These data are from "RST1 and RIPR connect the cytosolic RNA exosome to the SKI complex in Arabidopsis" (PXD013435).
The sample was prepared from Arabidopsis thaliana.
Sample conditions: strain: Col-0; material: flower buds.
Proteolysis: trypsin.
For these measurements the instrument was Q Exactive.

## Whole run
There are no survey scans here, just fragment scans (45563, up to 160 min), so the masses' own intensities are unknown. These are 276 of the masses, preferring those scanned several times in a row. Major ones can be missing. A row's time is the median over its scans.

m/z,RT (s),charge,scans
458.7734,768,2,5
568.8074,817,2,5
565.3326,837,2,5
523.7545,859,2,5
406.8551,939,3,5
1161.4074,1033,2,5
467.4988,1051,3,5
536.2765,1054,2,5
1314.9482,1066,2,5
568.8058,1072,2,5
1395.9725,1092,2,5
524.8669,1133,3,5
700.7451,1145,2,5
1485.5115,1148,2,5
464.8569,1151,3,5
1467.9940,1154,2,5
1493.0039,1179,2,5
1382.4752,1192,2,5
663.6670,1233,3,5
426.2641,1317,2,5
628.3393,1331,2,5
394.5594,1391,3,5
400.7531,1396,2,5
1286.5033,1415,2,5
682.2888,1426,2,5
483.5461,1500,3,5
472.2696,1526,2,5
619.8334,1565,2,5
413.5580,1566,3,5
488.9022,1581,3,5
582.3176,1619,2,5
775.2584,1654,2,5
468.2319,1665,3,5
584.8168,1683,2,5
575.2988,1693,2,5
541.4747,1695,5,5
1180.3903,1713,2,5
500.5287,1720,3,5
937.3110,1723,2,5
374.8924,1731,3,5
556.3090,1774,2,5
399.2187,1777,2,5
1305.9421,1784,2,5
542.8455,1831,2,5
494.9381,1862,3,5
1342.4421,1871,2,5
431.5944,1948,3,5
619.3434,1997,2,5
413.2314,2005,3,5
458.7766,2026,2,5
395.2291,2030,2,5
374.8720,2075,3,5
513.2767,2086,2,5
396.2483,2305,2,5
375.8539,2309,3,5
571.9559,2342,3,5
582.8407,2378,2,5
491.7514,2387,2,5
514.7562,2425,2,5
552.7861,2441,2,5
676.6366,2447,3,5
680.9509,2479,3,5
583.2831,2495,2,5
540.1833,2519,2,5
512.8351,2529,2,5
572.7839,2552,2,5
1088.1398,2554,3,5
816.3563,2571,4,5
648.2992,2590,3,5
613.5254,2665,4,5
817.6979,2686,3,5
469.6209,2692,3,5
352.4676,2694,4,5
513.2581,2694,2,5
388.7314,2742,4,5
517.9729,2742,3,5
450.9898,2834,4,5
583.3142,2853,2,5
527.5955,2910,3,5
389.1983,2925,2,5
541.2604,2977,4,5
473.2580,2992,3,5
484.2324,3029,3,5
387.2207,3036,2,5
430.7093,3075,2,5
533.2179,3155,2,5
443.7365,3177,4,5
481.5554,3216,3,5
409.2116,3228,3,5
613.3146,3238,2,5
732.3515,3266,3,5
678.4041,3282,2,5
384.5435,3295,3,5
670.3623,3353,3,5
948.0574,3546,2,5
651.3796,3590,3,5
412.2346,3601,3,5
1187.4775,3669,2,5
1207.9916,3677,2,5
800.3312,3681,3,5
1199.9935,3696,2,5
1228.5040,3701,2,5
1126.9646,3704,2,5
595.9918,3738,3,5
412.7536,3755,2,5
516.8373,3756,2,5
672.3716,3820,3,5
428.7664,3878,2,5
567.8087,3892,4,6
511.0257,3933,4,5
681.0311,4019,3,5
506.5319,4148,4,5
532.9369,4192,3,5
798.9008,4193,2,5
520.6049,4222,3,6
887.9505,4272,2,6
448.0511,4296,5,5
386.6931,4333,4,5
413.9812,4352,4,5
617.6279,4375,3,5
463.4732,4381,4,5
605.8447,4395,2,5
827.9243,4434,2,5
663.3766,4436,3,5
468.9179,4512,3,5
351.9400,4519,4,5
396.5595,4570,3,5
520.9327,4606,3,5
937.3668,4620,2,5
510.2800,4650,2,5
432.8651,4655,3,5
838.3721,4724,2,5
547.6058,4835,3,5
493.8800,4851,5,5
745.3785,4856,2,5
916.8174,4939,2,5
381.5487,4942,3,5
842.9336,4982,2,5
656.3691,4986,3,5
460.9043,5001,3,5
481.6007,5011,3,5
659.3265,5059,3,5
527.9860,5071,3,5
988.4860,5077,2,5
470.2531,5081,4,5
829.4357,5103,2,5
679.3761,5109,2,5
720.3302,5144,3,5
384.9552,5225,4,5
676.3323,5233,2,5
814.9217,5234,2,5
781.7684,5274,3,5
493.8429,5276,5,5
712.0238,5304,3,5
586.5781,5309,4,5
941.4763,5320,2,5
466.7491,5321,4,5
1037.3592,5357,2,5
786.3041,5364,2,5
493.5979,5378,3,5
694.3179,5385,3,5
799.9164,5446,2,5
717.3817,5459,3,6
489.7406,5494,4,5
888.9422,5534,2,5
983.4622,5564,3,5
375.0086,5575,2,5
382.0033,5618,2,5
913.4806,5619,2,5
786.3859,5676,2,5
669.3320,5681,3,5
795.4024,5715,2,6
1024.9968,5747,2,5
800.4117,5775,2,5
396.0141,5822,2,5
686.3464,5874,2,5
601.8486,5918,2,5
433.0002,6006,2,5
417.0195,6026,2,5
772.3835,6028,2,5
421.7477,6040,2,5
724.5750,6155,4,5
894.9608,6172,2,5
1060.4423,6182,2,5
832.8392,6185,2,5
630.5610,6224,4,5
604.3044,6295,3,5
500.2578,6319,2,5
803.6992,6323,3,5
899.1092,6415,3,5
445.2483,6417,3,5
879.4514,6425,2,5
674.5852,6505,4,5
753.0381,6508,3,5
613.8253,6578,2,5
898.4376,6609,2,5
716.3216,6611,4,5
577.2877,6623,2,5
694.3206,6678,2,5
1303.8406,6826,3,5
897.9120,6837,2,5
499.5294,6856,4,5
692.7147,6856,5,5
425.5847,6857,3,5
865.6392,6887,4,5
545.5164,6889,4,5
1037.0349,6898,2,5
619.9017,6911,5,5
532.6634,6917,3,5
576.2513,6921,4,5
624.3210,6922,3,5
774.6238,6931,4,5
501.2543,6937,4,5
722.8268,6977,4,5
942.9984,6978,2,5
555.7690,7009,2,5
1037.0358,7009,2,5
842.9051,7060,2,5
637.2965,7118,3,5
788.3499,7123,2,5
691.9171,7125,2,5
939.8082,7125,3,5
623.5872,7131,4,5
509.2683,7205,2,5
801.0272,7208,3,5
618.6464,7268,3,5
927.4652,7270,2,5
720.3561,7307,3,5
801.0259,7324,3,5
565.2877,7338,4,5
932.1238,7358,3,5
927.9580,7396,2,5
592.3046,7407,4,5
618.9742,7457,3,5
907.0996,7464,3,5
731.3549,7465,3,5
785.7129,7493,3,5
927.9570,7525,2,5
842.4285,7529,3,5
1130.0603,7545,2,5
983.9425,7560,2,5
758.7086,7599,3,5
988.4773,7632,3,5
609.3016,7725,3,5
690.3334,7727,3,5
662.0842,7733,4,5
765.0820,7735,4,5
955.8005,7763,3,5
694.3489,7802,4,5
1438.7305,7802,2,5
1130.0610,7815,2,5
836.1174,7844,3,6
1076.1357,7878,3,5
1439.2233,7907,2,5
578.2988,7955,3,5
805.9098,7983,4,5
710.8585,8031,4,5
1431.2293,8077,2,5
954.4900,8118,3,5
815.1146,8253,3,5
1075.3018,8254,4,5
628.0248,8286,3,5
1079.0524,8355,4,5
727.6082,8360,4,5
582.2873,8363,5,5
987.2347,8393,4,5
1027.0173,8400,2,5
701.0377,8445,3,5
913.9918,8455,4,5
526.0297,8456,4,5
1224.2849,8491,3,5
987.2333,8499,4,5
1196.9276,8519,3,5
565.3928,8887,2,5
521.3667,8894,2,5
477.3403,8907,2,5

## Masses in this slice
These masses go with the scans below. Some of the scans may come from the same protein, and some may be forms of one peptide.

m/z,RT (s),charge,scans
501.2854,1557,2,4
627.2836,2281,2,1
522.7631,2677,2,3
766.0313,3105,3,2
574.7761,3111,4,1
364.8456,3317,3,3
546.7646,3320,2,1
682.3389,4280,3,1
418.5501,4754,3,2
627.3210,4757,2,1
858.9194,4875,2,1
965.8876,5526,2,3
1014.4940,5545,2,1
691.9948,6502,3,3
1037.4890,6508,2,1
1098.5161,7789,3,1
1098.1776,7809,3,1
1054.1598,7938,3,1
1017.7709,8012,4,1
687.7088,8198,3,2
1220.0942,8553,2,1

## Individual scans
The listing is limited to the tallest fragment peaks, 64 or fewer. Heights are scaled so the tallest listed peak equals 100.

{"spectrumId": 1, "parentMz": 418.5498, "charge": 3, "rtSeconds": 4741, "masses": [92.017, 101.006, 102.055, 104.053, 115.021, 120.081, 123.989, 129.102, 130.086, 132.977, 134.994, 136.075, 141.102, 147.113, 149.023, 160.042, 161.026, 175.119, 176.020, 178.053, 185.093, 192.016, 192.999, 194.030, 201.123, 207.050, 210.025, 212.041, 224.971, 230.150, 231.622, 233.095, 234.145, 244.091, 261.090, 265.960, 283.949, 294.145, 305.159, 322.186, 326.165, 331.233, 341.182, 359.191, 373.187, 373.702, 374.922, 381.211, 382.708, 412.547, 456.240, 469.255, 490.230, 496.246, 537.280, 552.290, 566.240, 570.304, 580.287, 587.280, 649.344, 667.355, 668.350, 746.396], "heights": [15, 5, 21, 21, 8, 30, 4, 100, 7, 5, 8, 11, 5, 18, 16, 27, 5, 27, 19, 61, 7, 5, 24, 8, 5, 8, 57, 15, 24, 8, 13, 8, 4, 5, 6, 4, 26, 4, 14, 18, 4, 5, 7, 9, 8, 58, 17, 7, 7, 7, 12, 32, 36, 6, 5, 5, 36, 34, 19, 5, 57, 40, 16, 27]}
Assigned peaks:
immonium E 102.06
immonium M 104.05
immonium F 120.08
y1 175.12
b2 230.15
b5^2 294.15
y2-NH3 305.16
y2 322.19
b3-H2O 341.18
b3 359.19
y6-H2O^2 373.70
y6^2 382.71
p-H2O^3 412.55
y3 469.26
b4 490.23
y4-H2O 552.29
y4 570.30
b5 587.28
y5-H2O 649.34
y5 667.36
y6-H2O 746.40
Candidate: TKEMPPTFFR, very high

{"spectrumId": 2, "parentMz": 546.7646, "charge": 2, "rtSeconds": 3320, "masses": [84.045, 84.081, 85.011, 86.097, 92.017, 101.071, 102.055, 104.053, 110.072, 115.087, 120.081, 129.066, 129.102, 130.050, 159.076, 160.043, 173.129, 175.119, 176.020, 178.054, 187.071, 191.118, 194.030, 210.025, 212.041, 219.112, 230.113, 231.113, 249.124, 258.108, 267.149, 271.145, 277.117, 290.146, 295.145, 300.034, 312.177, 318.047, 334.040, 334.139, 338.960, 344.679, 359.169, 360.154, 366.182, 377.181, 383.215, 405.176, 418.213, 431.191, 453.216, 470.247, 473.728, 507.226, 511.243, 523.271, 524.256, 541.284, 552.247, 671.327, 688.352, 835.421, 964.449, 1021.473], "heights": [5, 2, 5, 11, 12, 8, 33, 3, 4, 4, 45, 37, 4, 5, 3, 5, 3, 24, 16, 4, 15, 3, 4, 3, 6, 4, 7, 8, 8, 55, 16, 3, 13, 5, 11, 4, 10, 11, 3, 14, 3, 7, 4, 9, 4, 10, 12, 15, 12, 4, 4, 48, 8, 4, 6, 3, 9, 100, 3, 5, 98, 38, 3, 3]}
Assigned peaks:
immonium E-H2O 84.05
a2 101.07
immonium E 102.06
immonium H 110.07
immonium F 120.08
b2 129.07
int. AS 159.08
y1 175.12
int. GE 187.07
int. FA-CO 191.12
int. FA 219.11
a3 230.11
int. EF-CO 249.12
b3 258.11
int. FF-CO 267.15
y5^2 271.15
int. EF 277.12
int. FF 295.15
y2 312.18
int. GEF 334.14
y6^2 344.68
int. FFA 366.18
a4 377.18
y3 383.22
b4 405.18
y7^2 418.21
y4-NH3 453.22
y4 470.25
y8-H2O^2 473.73
y9^2 511.24
y5-H2O 523.27
y5-NH3 524.26
y5 541.28
b5 552.25
y6-NH3 671.33
y6 688.35
y7 835.42
Candidate: AGEFFASAHR, very high

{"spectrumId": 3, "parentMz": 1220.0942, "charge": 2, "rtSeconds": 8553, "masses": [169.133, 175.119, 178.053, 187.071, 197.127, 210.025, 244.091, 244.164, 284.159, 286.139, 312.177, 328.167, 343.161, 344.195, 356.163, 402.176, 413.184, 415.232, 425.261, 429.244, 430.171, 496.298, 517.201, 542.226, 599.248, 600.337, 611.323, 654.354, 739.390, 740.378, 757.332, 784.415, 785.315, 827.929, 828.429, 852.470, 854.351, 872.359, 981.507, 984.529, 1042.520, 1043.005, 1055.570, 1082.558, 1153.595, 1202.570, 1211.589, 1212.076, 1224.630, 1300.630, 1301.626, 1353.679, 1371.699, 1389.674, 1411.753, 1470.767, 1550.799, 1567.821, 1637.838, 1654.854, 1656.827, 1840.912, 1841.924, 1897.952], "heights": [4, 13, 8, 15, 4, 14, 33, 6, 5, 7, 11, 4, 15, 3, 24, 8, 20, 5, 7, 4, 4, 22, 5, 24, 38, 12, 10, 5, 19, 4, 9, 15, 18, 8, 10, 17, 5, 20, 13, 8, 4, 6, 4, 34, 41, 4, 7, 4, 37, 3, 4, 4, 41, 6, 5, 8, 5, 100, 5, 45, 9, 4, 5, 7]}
Assigned peaks:
int. PV-CO 169.13
y1 175.12
int. GE 187.07
int. PV 197.13
int. QD 244.09
int. SPV 284.16
int. VGE 286.14
y2 312.18
a3 328.17
int. VGEG 343.16
int. PVF 344.20
b3 356.16
b4 413.18
int. PVFA 415.23
y3 425.26
int. GEGW 430.17
y4 496.30
b5 542.23
b6 599.25
y5 611.32
y6 739.39
y14^2 784.42
y15^2 827.93
y15^2 isotope 828.43
y7 852.47
b8-H2O 854.35
b8 872.36
y8 981.51
y19^2 1042.52
y9 1082.56
y10 1153.60
y11 1224.63
y12-H2O 1353.68
y12 1371.70
y13 1470.77
y14-NH3 1550.80
y14 1567.82
y15-NH3 1637.84
y15 1654.85
y17 1897.95
Candidate: C[+39.9949]LVGEGWSPVFAATEIQDALHR, moderate

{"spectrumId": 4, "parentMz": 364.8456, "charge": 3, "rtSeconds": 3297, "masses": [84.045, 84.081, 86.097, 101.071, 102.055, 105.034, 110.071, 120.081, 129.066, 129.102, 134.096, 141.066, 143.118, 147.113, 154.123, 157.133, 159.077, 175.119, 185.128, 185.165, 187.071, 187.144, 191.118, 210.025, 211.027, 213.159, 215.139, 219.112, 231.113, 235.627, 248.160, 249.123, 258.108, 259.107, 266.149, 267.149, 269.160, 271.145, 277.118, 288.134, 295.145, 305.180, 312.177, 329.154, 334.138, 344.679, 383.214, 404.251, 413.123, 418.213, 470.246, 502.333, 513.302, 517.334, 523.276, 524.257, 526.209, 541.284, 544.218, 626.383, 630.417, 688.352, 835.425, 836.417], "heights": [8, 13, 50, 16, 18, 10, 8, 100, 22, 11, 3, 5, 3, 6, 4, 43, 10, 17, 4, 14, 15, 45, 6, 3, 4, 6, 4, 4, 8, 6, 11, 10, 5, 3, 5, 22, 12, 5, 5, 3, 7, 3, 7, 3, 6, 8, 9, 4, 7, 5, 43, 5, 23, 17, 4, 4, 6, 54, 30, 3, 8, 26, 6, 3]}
The same neutral mass as scan 2, at another charge and at about the same time. The peaks in common include scan 2's y3, y4, y5, y5^2, y6, y6^2, y7 and y7^2.
Assigned peaks:
immonium E-H2O 84.05
a2 101.07
immonium E 102.06
immonium H 110.07
immonium F 120.08
b2 129.07
int. AS-H2O 141.07
int. AS 159.08
y1 175.12
int. GE 187.07
int. FA-CO 191.12
int. FA 219.11
y4^2 235.63
int. EF-CO 249.12
b3 258.11
int. EF-H2O 259.11
int. FF-CO 267.15
y5^2 271.15
int. EF 277.12
int. FF 295.15
y2 312.18
int. GEF 334.14
y6^2 344.68
y3 383.21
y7^2 418.21
y4 470.25
y5-H2O 523.28
y5-NH3 524.26
y5 541.28
y6 688.35
y7 835.43
Candidate: AGEFFASAHR, very high

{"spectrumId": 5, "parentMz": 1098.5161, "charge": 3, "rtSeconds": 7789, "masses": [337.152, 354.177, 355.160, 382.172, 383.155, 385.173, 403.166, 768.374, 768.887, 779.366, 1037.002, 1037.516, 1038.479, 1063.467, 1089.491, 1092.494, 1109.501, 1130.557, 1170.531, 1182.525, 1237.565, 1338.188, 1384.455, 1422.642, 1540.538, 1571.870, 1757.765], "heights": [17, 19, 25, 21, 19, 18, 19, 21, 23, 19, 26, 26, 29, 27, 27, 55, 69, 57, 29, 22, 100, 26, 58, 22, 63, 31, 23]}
Assigned peaks:
b3 403.17
y14^2 768.37
y7 779.37
y9 1038.48
b19^2 1092.49
y10 1109.50
b10 1182.53
y11 1237.57
b15 1757.77
Candidate: IC[+57.0215]EAFGANRYPFSEDLGKQAQMMTEVSGR selected as M+1, high

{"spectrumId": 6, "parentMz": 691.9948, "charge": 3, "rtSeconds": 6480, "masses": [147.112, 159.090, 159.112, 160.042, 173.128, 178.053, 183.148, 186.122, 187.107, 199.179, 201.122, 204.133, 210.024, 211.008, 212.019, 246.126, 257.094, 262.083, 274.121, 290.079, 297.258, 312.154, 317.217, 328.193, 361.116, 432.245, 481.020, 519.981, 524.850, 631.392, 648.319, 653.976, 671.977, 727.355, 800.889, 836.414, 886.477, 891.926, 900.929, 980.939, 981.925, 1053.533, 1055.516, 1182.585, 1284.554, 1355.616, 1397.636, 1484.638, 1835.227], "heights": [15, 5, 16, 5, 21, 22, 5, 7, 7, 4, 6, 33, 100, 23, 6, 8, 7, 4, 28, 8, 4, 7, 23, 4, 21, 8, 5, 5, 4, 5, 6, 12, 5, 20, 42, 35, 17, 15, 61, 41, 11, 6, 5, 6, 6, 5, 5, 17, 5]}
Assigned peaks:
y1 147.11
y3^2 159.11
y2-H2O 186.12
y2-NH3 187.11
y2 204.13
a2 246.13
int. C[+57.0215]E-CO 262.08
b2 274.12
int. C[+57.0215]E 290.08
y3 317.22
int. C[+57.0215]EA 361.12
y4 432.25
y6 648.32
y13^2 727.36
y14^2 800.89
y15^2 836.41
y16-H2O^2 891.93
y16^2 900.93
y17^2 980.94
Candidate: IC[+57.0215]EAFGANRYPFSEDLGK, very high

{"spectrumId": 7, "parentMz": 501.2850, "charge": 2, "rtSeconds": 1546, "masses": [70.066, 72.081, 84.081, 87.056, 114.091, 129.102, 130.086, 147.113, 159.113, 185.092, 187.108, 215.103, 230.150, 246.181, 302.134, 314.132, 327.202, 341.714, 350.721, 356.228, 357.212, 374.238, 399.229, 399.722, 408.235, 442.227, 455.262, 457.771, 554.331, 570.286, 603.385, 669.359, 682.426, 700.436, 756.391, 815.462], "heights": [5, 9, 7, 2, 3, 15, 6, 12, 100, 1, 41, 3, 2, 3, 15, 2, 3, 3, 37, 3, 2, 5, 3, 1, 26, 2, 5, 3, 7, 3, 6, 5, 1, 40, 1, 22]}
Assigned peaks:
immonium P 70.07
immonium V 72.08
immonium K-NH3 84.08
y1-H2O 129.10
y1-NH3 130.09
y1 147.11
a2 159.11
b2 187.11
int. VD 215.10
int. TK 230.15
y2 246.18
b3 302.13
int. DPT 314.13
int. PTK 327.20
y6-H2O^2 341.71
y6^2 350.72
y3-H2O 356.23
y3-NH3 357.21
y3 374.24
y7-H2O^2 399.23
y7-NH3^2 399.72
y7^2 408.24
int. DPTK 442.23
int. PTKQ 455.26
y8^2 457.77
int. PTKQV 554.33
y5 603.39
y6-H2O 682.43
y6 700.44
b7 756.39
y7 815.46
Candidate: SVDPTKQVK, very high

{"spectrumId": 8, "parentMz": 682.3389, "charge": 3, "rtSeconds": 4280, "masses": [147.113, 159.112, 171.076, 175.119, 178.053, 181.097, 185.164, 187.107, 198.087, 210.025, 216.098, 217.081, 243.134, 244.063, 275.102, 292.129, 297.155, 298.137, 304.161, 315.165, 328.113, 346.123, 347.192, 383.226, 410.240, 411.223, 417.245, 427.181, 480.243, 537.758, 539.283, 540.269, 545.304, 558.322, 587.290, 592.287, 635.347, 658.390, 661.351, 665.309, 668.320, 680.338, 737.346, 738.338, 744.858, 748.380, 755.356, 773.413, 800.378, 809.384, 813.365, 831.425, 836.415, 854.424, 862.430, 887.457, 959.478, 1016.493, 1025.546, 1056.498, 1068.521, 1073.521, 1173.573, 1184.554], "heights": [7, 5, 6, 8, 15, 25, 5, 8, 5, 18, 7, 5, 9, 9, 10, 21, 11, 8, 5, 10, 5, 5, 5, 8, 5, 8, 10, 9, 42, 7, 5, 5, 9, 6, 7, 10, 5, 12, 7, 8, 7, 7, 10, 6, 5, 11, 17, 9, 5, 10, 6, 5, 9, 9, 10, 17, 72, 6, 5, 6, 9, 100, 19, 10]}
Assigned peaks:
y1 147.11
int. SV-CO 159.11
int. SV 187.11
b2-H2O 198.09
b2 216.10
int. ES 217.08
int. IE 243.13
b3-H2O 297.16
b3-NH3 298.14
b3 315.17
int. EES-H2O 328.11
int. EES 346.12
y3 347.19
b4-H2O 410.24
b4-NH3 411.22
y9^2 480.24
y10^2 537.76
b5-H2O 539.28
b5-NH3 540.27
y11^2 587.29
y6 661.35
b6-H2O 668.32
y13^2 680.34
y14^2 744.86
y7 748.38
b7-H2O 755.36
y15-H2O^2 800.38
y15^2 809.38
b8-H2O 854.42
y8 862.43
y9 959.48
y10-H2O 1056.50
b10-H2O 1068.52
y11 1173.57
Candidate: QSVIEESVVDPNSGEKAEK, very high

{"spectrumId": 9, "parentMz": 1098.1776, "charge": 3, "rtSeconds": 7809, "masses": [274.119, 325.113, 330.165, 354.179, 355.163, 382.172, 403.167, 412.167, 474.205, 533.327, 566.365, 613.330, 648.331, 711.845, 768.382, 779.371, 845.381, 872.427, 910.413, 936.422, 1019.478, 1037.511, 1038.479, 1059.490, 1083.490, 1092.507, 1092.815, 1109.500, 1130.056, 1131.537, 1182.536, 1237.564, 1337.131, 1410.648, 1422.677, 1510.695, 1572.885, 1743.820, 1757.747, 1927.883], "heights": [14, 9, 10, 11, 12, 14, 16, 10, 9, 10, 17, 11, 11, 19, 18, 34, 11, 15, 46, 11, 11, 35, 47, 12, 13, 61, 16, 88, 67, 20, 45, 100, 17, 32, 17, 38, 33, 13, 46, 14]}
Against scan 6, this peptide measures about 1218.55 Da heavier. Recurring here: that scan's b2. Shifted by that mass, divided by the ion's charge: that scan's y2 to 1422.68 (y13 here), y3^2 to 768.38 (y14^2 here).
Assigned peaks:
b2 274.12
int. TEV 330.17
b3 403.17
b4 474.21
y6 648.33
y13^2 711.85
y14^2 768.38
y7 779.37
y8 910.41
b9 1019.48
y9 1038.48
b19-H2O^2 1083.49
b19^2 1092.51
y10 1109.50
b10 1182.54
y11 1237.56
y13 1422.68
b15 1757.75
b17 1927.88
Candidate: IC[+57.0215]EAFGANRYPFSEDLGKQAQMMTEVSGR, very high

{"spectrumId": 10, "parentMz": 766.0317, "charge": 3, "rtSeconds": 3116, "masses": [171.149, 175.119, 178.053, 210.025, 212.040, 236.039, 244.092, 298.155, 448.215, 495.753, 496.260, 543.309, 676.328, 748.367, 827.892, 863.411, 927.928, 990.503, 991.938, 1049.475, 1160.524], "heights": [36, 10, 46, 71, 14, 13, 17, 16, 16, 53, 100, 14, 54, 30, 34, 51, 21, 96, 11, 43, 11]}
Assigned peaks:
a2 171.15
y1 175.12
y4 496.26
y15^2 827.89
y16^2 863.41
y17^2 927.93
y19^2 1049.48
Candidate: VVDQEAGSTPSTLRDEDHPSR, high

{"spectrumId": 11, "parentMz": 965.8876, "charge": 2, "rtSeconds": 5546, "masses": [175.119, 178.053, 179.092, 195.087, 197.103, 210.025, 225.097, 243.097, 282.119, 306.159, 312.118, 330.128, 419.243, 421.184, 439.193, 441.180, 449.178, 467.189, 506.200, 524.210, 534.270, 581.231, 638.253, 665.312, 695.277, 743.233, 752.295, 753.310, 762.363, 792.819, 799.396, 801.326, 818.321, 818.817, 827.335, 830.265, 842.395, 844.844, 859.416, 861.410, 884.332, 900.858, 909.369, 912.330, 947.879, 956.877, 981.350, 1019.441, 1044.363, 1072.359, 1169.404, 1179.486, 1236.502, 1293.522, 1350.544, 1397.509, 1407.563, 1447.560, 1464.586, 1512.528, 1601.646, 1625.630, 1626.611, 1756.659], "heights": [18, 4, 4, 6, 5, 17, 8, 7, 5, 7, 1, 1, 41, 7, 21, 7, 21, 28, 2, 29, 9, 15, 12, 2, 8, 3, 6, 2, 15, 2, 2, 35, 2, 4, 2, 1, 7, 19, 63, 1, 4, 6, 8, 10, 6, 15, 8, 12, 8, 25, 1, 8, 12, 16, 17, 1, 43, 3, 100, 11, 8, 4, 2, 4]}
Assigned peaks:
y1 175.12
int. HG 195.09
int. SH-CO 197.10
int. SH 225.10
b2 243.10
int. SHG 282.12
y2 306.16
b3-H2O 312.12
b3 330.13
y3 419.24
a4 439.19
int. PPMD 441.18
b4-H2O 449.18
b4 467.19
b5-H2O 506.20
b5 524.21
y4 534.27
b6 581.23
b7 638.25
y5 665.31
b8 695.28
b9 752.30
y6 762.36
y15-NH3^2 792.82
y15^2 801.33
y7-NH3 842.40
y16^2 844.84
y7 859.42
a10 884.33
y17-NH3^2 900.86
y17^2 909.37
b10 912.33
p-H2O^2 956.88
y8 1019.44
a11 1044.36
b11 1072.36
b12 1169.40
y9 1179.49
y10 1236.50
y11 1293.52
y12 1350.54
b14 1397.51
y13 1407.56
y14-NH3 1447.56
y14 1464.59
b15 1512.53
y15 1601.65
b16 1625.63
b17 1756.66
Candidate: [+42.0106]-AESHGGGGGC[+57.0215]C[+57.0215]PPMDLMR, very high

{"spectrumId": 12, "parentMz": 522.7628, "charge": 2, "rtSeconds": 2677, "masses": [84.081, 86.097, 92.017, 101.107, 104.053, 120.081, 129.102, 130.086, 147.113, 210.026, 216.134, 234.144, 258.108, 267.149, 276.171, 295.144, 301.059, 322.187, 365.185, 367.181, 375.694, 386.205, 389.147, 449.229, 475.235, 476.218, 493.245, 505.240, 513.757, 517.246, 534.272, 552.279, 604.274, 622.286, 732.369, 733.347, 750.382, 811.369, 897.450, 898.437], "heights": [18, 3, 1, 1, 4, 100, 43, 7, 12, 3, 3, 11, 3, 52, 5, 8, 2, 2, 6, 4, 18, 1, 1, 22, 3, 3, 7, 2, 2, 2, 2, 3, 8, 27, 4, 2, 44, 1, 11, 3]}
Assigned peaks:
immonium K-NH3 84.08
immonium K 101.11
immonium M 104.05
immonium F 120.08
y1-H2O 129.10
y1-NH3 130.09
y1 147.11
y2-H2O 216.13
y2 234.14
int. EQ 258.11
a2 267.15
int. FK 276.17
b2 295.14
y3 365.19
y6-NH3^2 367.18
y6^2 375.69
int. KEQ 386.21
int. EQM 389.15
y7^2 449.23
y4-H2O 475.24
y4-NH3 476.22
y4 493.25
p-H2O^2 513.76
int. KEQM 517.25
b4-H2O 534.27
b4 552.28
y5-H2O 604.27
y5 622.29
y6-H2O 732.37
y6 750.38
y7 897.45
Candidate: FFKEQMSK, very high

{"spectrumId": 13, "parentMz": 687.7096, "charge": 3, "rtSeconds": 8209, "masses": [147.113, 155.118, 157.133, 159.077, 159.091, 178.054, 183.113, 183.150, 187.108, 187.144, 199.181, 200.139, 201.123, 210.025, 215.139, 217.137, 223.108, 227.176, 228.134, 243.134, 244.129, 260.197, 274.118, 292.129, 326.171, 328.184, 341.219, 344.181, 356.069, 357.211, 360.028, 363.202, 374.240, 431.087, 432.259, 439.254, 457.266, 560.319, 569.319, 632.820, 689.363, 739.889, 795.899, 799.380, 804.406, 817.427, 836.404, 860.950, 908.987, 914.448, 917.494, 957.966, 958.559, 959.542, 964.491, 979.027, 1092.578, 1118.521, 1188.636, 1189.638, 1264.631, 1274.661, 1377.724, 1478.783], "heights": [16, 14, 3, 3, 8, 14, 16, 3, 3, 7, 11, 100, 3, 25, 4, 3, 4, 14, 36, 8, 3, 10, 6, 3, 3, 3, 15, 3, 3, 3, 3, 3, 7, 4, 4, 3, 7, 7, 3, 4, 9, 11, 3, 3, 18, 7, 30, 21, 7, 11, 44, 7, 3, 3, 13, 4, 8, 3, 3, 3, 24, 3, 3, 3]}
Assigned peaks:
y1 147.11
immonium W 159.09
int. TI-CO 187.14
int. IL-CO 199.18
a2 200.14
int. TI 215.14
int. IL 227.18
b2 228.13
int. LE 243.13
int. DK 244.13
y2 260.20
int. LET-H2O 326.17
b3 341.22
int. LET 344.18
y3-NH3 357.21
y3 374.24
int. LLET 457.27
y4 560.32
y10^2 632.82
y11^2 689.36
y12^2 739.89
y13-NH3^2 795.90
y13^2 804.41
y6 817.43
y14^2 860.95
y15-NH3^2 908.99
y15^2 917.49
y7 964.49
y8 1092.58
y10 1264.63
y11 1377.72
y12 1478.78
Candidate: NILLETIGDKFEQWNLK, high

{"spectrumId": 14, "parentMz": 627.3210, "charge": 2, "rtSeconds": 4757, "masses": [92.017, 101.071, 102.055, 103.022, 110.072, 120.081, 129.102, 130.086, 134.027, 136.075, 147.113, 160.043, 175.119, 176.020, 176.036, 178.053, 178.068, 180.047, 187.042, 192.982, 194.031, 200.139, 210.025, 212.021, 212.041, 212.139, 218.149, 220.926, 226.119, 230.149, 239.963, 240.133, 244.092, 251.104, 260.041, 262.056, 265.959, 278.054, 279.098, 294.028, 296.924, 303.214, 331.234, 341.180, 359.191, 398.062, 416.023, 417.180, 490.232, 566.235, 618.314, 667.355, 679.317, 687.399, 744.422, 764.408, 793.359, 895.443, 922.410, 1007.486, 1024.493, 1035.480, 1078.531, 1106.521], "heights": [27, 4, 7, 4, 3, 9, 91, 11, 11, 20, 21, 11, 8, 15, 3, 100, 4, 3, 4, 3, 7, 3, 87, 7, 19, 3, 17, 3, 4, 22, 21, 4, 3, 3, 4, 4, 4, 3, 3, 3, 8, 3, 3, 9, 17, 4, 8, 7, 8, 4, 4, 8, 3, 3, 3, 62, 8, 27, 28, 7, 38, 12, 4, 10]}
The same neutral mass as scan 1, in a different charge state and at about the same time. Recurring here: that scan's b2, b3, b4, y1 and y5.
Assigned peaks:
immonium E 102.06
immonium F 120.08
y1 175.12
b2-H2O 212.14
b2 230.15
b3-H2O 341.18
b3 359.19
b4 490.23
p-H2O^2 618.31
y5 667.36
y6 764.41
y7 895.44
y8 1024.49
Candidate: TKEMPPTFFR, very high

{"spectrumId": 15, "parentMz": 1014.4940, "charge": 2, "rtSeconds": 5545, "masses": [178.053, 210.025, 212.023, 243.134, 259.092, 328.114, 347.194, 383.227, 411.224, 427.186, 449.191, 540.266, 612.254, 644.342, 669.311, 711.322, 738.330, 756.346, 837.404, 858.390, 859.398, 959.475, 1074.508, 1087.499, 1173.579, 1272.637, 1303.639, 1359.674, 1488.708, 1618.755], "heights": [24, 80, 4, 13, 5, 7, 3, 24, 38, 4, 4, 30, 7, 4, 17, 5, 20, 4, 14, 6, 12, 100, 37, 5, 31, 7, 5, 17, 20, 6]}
Against scan 8, this peptide measures about 17.02 Da lighter. The peaks in common include that scan's y3, y9 and y11.
Assigned peaks:
int. IE 243.13
int. EE 259.09
y3 347.19
a4 383.23
b4 411.22
b5 540.27
b6 669.31
b7-H2O 738.33
b7 756.35
b8-H2O 837.40
y9 959.48
y10 1074.51
y11 1173.58
y12 1272.64
y13 1359.67
y14 1488.71
Candidate: [-17.0265]-QSVIEESVVDPNSGEKAEK, high

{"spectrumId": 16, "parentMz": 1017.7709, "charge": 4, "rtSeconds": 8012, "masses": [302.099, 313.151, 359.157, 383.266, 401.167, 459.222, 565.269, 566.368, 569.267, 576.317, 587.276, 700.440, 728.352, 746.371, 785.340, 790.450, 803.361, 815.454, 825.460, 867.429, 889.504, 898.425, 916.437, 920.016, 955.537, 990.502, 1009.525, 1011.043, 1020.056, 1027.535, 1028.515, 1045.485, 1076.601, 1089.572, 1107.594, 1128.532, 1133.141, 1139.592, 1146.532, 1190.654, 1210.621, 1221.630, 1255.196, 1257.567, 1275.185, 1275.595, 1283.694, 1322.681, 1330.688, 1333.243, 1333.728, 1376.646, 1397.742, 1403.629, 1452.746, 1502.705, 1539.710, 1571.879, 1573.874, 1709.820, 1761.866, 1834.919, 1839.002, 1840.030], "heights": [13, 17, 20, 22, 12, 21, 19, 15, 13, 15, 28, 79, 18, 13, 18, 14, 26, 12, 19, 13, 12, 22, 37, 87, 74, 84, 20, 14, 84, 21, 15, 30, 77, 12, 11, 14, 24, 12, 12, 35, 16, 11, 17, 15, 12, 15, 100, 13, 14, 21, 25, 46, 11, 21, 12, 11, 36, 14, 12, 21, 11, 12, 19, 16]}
Assigned peaks:
int. GED 302.10
b4-H2O 313.15
int. TEQ 359.16
int. VGED 401.17
b5 459.22
b6-H2O 569.27
b6 587.28
y6 700.44
b8-H2O 785.34
b8 803.36
y7 815.45
b9-H2O 898.43
b9 916.44
y16^2 920.02
y17^2 955.54
y18-H2O^2 1011.04
y18^2 1020.06
b10 1045.49
y19^2 1076.60
b11-H2O 1128.53
y20^2 1133.14
b11 1146.53
y21^2 1190.65
y22^2 1255.20
b12-H2O 1257.57
y23-NH3^2 1275.19
b12 1275.60
y23^2 1283.69
y24^2 1333.24
b13 1403.63
y26-H2O^2 1452.75
b14 1502.71
y16 1839.00
Candidate: SATAQQSEIETEQVGEDLLEAPLLQEEKSVDPTKQVK, very high
Further peaks fit a co-eluting peptide: IVIGLYGDDVPQTVENFR, charge 2, m/z 1018.03; its peaks: b4 383.27, y8 990.50, y9 1089.57, y12 1376.65, y13 1539.71, y15 1709.82

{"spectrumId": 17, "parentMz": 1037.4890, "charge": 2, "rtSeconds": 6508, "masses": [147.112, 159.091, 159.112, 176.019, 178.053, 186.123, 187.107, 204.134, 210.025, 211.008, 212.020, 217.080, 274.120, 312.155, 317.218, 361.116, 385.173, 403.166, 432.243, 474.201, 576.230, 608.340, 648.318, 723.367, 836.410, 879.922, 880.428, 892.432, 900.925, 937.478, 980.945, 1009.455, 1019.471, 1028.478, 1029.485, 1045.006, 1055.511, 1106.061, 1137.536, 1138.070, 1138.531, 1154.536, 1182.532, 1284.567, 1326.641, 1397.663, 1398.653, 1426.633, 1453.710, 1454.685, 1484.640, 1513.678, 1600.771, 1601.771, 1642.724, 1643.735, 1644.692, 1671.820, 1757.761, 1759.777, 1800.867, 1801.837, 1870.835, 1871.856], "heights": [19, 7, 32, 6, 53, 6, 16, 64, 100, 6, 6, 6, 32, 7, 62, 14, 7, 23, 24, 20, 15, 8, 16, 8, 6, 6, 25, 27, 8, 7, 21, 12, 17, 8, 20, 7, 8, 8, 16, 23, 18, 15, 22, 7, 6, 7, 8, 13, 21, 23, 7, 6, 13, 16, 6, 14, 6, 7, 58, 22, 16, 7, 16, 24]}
Same neutral mass as scan 6, in a different charge state and at about the same time. Shared peaks include scan 6's y1, y2, y3, y4, y6, y15^2, y16^2 and y17^2.
Assigned peaks:
y1 147.11
y2-H2O 186.12
y2-NH3 187.11
y2 204.13
int. SE 217.08
b2 274.12
y3 317.22
int. C[+57.0215]EA 361.12
b3 403.17
y4 432.24
b4 474.20
int. PFSED 576.23
y6 648.32
y15^2 836.41
y8 892.43
y16^2 900.93
y17^2 980.95
b9 1019.47
p-H2O^2 1028.48
y9 1055.51
a10 1154.54
b10 1182.53
a12 1398.65
b12 1426.63
y13 1453.71
b13 1513.68
y14 1600.77
y14 isotope 1601.77
b14 1642.72
y15 1671.82
b15 1757.76
y16 1800.87
b16 1870.84
Candidate: IC[+57.0215]EAFGANRYPFSEDLGK, very high

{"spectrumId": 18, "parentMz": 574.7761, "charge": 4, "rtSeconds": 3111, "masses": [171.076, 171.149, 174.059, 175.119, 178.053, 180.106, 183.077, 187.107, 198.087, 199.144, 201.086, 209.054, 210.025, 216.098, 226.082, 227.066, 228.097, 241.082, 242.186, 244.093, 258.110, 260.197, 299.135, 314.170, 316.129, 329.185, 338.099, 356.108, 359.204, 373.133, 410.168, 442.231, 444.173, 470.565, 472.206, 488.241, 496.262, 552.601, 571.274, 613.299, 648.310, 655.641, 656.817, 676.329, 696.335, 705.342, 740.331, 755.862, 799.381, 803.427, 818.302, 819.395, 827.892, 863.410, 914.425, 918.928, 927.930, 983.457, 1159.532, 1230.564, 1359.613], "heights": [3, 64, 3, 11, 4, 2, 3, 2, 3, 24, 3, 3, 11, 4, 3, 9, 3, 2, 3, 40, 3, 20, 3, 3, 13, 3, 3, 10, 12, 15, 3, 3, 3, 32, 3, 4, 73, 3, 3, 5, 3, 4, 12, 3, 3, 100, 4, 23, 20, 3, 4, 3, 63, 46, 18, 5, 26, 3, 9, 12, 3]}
The same neutral mass as scan 10, at another charge and at about the same time. Recurring here: that scan's y1, y4, y15^2, y16^2 and y17^2.
Assigned peaks:
a2 171.15
y1 175.12
y3^2 180.11
int. EA-H2O 183.08
int. AGS-H2O 198.09
b2 199.14
int. EA 201.09
int. AGS 216.10
int. DQ 244.09
int. QE 258.11
b3 314.17
y3 359.20
int. DQE 373.13
b4 442.23
int. DQEA 444.17
y12^3 470.57
int. VDQE 472.21
y4 496.26
b5 571.27
y10^2 613.30
y11^2 656.82
y12-H2O^2 696.34
y12^2 705.34
y6 740.33
y13^2 755.86
y14^2 799.38
y15^2 827.89
y16^2 863.41
y17-H2O^2 918.93
y17^2 927.93
y18-NH3^2 983.46
Candidate: VVDQEAGSTPSTLRDEDHPSR, very high

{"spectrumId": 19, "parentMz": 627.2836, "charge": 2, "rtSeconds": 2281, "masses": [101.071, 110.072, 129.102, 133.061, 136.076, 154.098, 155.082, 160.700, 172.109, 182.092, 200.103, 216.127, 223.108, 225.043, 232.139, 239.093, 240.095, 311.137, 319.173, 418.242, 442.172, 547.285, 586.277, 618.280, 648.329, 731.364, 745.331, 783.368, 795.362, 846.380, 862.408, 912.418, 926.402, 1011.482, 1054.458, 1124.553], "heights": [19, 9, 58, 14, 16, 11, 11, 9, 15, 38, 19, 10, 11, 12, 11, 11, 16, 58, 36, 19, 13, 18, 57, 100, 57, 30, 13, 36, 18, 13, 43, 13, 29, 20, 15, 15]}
Assigned peaks:
a1 101.07
a2 172.11
b2-H2O 182.09
b2 200.10
y2 232.14
b3-NH3 311.14
y3 319.17
y4 418.24
b4-NH3 442.17
y5 547.29
p-H2O^2 618.28
y6 648.33
y7-CH4SO 731.36
y7 795.36
y8-CH4SO 862.41
y8 926.40
y9 1054.46
Candidate: QAQMM[+15.9949]TEVSGR, very high

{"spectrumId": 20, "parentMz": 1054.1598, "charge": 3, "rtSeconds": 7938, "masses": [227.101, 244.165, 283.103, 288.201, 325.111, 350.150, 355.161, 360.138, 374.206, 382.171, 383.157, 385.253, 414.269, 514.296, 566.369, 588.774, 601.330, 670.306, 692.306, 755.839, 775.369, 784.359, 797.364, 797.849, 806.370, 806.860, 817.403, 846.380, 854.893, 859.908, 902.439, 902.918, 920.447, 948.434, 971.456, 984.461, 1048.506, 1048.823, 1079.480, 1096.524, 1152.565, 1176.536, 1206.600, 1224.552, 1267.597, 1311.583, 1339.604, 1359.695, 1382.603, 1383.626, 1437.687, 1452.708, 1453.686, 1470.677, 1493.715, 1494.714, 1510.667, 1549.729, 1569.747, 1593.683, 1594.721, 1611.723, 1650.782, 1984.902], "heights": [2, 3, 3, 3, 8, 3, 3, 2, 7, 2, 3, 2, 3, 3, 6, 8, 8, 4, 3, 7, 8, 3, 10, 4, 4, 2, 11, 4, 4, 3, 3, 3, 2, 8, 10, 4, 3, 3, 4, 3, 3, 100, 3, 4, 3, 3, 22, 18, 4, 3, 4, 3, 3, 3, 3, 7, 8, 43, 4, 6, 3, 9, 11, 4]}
Assigned peaks:
int. PE 227.10
y2 288.20
b2 360.14
int. PLY 374.21
y4 514.30
y10^2 588.77
y5 601.33
y11^2 670.31
b12^2 755.84
y13^2 775.37
b13-H2O^2 797.36
b13-NH3^2 797.85
b13^2 806.37
y7 817.40
b14-NH3^2 846.38
b14^2 854.89
b15-H2O^2 902.44
b15-NH3^2 902.92
y8 948.43
b16-NH3^2 984.46
y9 1079.48
y10 1176.54
b9 1224.55
b10 1311.58
y11 1339.60
b11 1382.60
y12 1452.71
b12 1510.67
y13 1549.73
b13-H2O 1593.68
b13-NH3 1594.72
b13 1611.72
y14 1650.78
b16 1984.90
Candidate: [+42.0106]-MWNQKHDLESAQTPLYPMMSESPELR, very high

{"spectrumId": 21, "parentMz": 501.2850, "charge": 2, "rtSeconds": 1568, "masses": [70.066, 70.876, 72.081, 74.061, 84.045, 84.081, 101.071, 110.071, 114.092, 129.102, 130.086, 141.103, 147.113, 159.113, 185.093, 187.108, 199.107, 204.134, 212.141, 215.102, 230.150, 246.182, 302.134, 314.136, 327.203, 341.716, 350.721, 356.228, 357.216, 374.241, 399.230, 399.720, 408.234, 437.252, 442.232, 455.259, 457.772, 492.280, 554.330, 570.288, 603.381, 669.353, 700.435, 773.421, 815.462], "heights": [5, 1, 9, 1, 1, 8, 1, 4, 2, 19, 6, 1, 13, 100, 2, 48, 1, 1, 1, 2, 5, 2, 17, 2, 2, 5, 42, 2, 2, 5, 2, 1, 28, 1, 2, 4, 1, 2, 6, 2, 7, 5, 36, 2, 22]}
Same precursor as scan 7 and at about the same time. Shared peaks include scan 7's y2, y3, y5, y6, y6^2, y7, y7^2 and y8^2.
Assigned peaks:
immonium P 70.07
immonium V 72.08
immonium T 74.06
immonium Q-NH3 84.05
immonium K-NH3 84.08
immonium Q 101.07
y1-H2O 129.10
y1-NH3 130.09
y1 147.11
a2 159.11
b2 187.11
int. PT 199.11
int. TK-H2O 212.14
int. VD 215.10
int. TK 230.15
y2 246.18
b3 302.13
int. DPT 314.14
int. PTK 327.20
y6-H2O^2 341.72
y6^2 350.72
y3-H2O 356.23
y3-NH3 357.22
y3 374.24
y7-H2O^2 399.23
y7-NH3^2 399.72
y7^2 408.23
int. DPTK 442.23
int. PTKQ 455.26
y8^2 457.77
p-H2O^2 492.28
int. PTKQV 554.33
y5 603.38
y6 700.44
y7 815.46
Candidate: SVDPTKQVK, very high

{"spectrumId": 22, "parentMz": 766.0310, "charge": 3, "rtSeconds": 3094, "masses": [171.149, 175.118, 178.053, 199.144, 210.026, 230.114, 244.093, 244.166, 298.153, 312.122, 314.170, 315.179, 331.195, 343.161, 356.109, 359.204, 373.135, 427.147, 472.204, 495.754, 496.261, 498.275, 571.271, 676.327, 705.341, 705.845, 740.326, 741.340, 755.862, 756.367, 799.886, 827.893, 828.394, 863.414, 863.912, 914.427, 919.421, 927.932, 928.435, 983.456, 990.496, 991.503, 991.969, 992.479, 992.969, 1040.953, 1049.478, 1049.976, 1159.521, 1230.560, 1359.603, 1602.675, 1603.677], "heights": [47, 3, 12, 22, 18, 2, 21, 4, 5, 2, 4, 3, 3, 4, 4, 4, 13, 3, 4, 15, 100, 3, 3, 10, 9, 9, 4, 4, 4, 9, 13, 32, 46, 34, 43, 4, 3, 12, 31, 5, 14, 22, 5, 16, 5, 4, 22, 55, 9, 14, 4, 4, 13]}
The same precursor as scan 10 and at about the same time. Recurring here: scan 10's y1, y4, y15^2, y16^2, y17^2 and y19^2.
Assigned peaks:
a2 171.15
y1 175.12
b2 199.14
int. DQ 244.09
b3 314.17
int. VDQ 343.16
y3 359.20
int. DQE 373.14
int. VDQE 472.20
y4 496.26
b5 571.27
y12^2 705.34
y12^2 isotope 705.85
y6 740.33
y13^2 755.86
y15^2 827.89
y15^2 isotope 828.39
y16^2 863.41
y16^2 isotope 863.91
y17-NH3^2 919.42
y17^2 927.93
y18-NH3^2 983.46
y18^2 991.97
y19-NH3^2 1040.95
y19^2 1049.48
Candidate: VVDQEAGSTPSTLRDEDHPSR, very high

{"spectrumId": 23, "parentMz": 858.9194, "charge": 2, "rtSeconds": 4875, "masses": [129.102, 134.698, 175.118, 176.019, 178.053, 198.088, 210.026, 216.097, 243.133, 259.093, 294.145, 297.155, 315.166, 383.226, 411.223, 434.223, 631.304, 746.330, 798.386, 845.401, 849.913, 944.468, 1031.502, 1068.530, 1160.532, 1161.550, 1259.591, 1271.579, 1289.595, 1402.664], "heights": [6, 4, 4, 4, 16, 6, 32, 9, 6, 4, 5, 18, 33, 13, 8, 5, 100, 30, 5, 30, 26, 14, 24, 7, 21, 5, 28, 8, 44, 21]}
Compared with scan 8, this peptide measures about 328.17 Da lighter. Recurring here: that scan's b2 and b3. Shifted by that mass: that scan's y9 to 631.30 (y6 here), y11 to 845.40 (y8 here).
Assigned peaks:
y1-H2O 129.10
b2-H2O 198.09
b2 216.10
int. IE 243.13
int. EE 259.09
b3-H2O 297.16
b3 315.17
b4-NH3 411.22
y6 631.30
y7 746.33
y8 845.40
p-H2O^2 849.91
y9 944.47
y10 1031.50
b10-H2O 1068.53
y11 1160.53
y12-H2O 1271.58
y12 1289.60
y13 1402.66
Candidate: QSVIEESVVDPNSGEK, very high

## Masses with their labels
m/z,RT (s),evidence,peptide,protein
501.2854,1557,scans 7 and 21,SVDPTKQVK,VHA-a2
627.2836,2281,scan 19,QAQMM[+15.9949]TEVSGR,VHA-a2
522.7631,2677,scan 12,FFKEQMSK,VHA-a2
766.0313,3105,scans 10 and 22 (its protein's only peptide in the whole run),VVDQEAGSTPSTLRDEDHPSR,NIP7-1 (rests on one peptide)
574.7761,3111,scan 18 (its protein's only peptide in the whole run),VVDQEAGSTPSTLRDEDHPSR,NIP7-1 (rests on one peptide)
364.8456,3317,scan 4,AGEFFASAHR,VHA-a2
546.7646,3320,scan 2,AGEFFASAHR,VHA-a2
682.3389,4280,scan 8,QSVIEESVVDPNSGEKAEK,VHA-a2
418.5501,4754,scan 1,TKEMPPTFFR,VHA-a2
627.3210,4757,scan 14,TKEMPPTFFR,VHA-a2
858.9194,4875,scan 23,QSVIEESVVDPNSGEK,VHA-a2
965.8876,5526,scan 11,[+42.0106]-AESHGGGGGC[+57.0215]C[+57.0215]PPMDLMR,VHA-a2
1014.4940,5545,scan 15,[-17.0265]-QSVIEESVVDPNSGEKAEK,VHA-a2
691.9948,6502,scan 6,IC[+57.0215]EAFGANRYPFSEDLGK,VHA-a2
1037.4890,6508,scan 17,IC[+57.0215]EAFGANRYPFSEDLGK,VHA-a2
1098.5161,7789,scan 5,IC[+57.0215]EAFGANRYPFSEDLGKQAQMMTEVSGR selected as M+1,VHA-a2
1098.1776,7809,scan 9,IC[+57.0215]EAFGANRYPFSEDLGKQAQMMTEVSGR,VHA-a2
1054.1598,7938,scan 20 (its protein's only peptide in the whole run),[+42.0106]-MWNQKHDLESAQTPLYPMMSESPELR,LFG2 (rests on one peptide)
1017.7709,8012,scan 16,SATAQQSEIETEQVGEDLLEAPLLQEEKSVDPTKQVK,VHA-a2
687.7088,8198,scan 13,NILLETIGDKFEQWNLK,VHA-a2
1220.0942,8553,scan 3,C[+39.9949]LVGEGWSPVFAATEIQDALHR (uncertain),"VHA-a2, if the peptide is right"

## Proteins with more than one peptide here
- Scans 1, 2, 4, 5, 6, 7, 8, 9, 11, 12, 13, 14, 15, 16, 17, 19, 21 and 23: 12 peptides of V-type proton ATPase subunit a2 (VHA-a2, Q9SJT7). These scans cover residues 2-19, 80-87, 145-191, 223-241, 260-288, 304-320 and 381-390 of its 821 residues. Scan 3 may belong here too.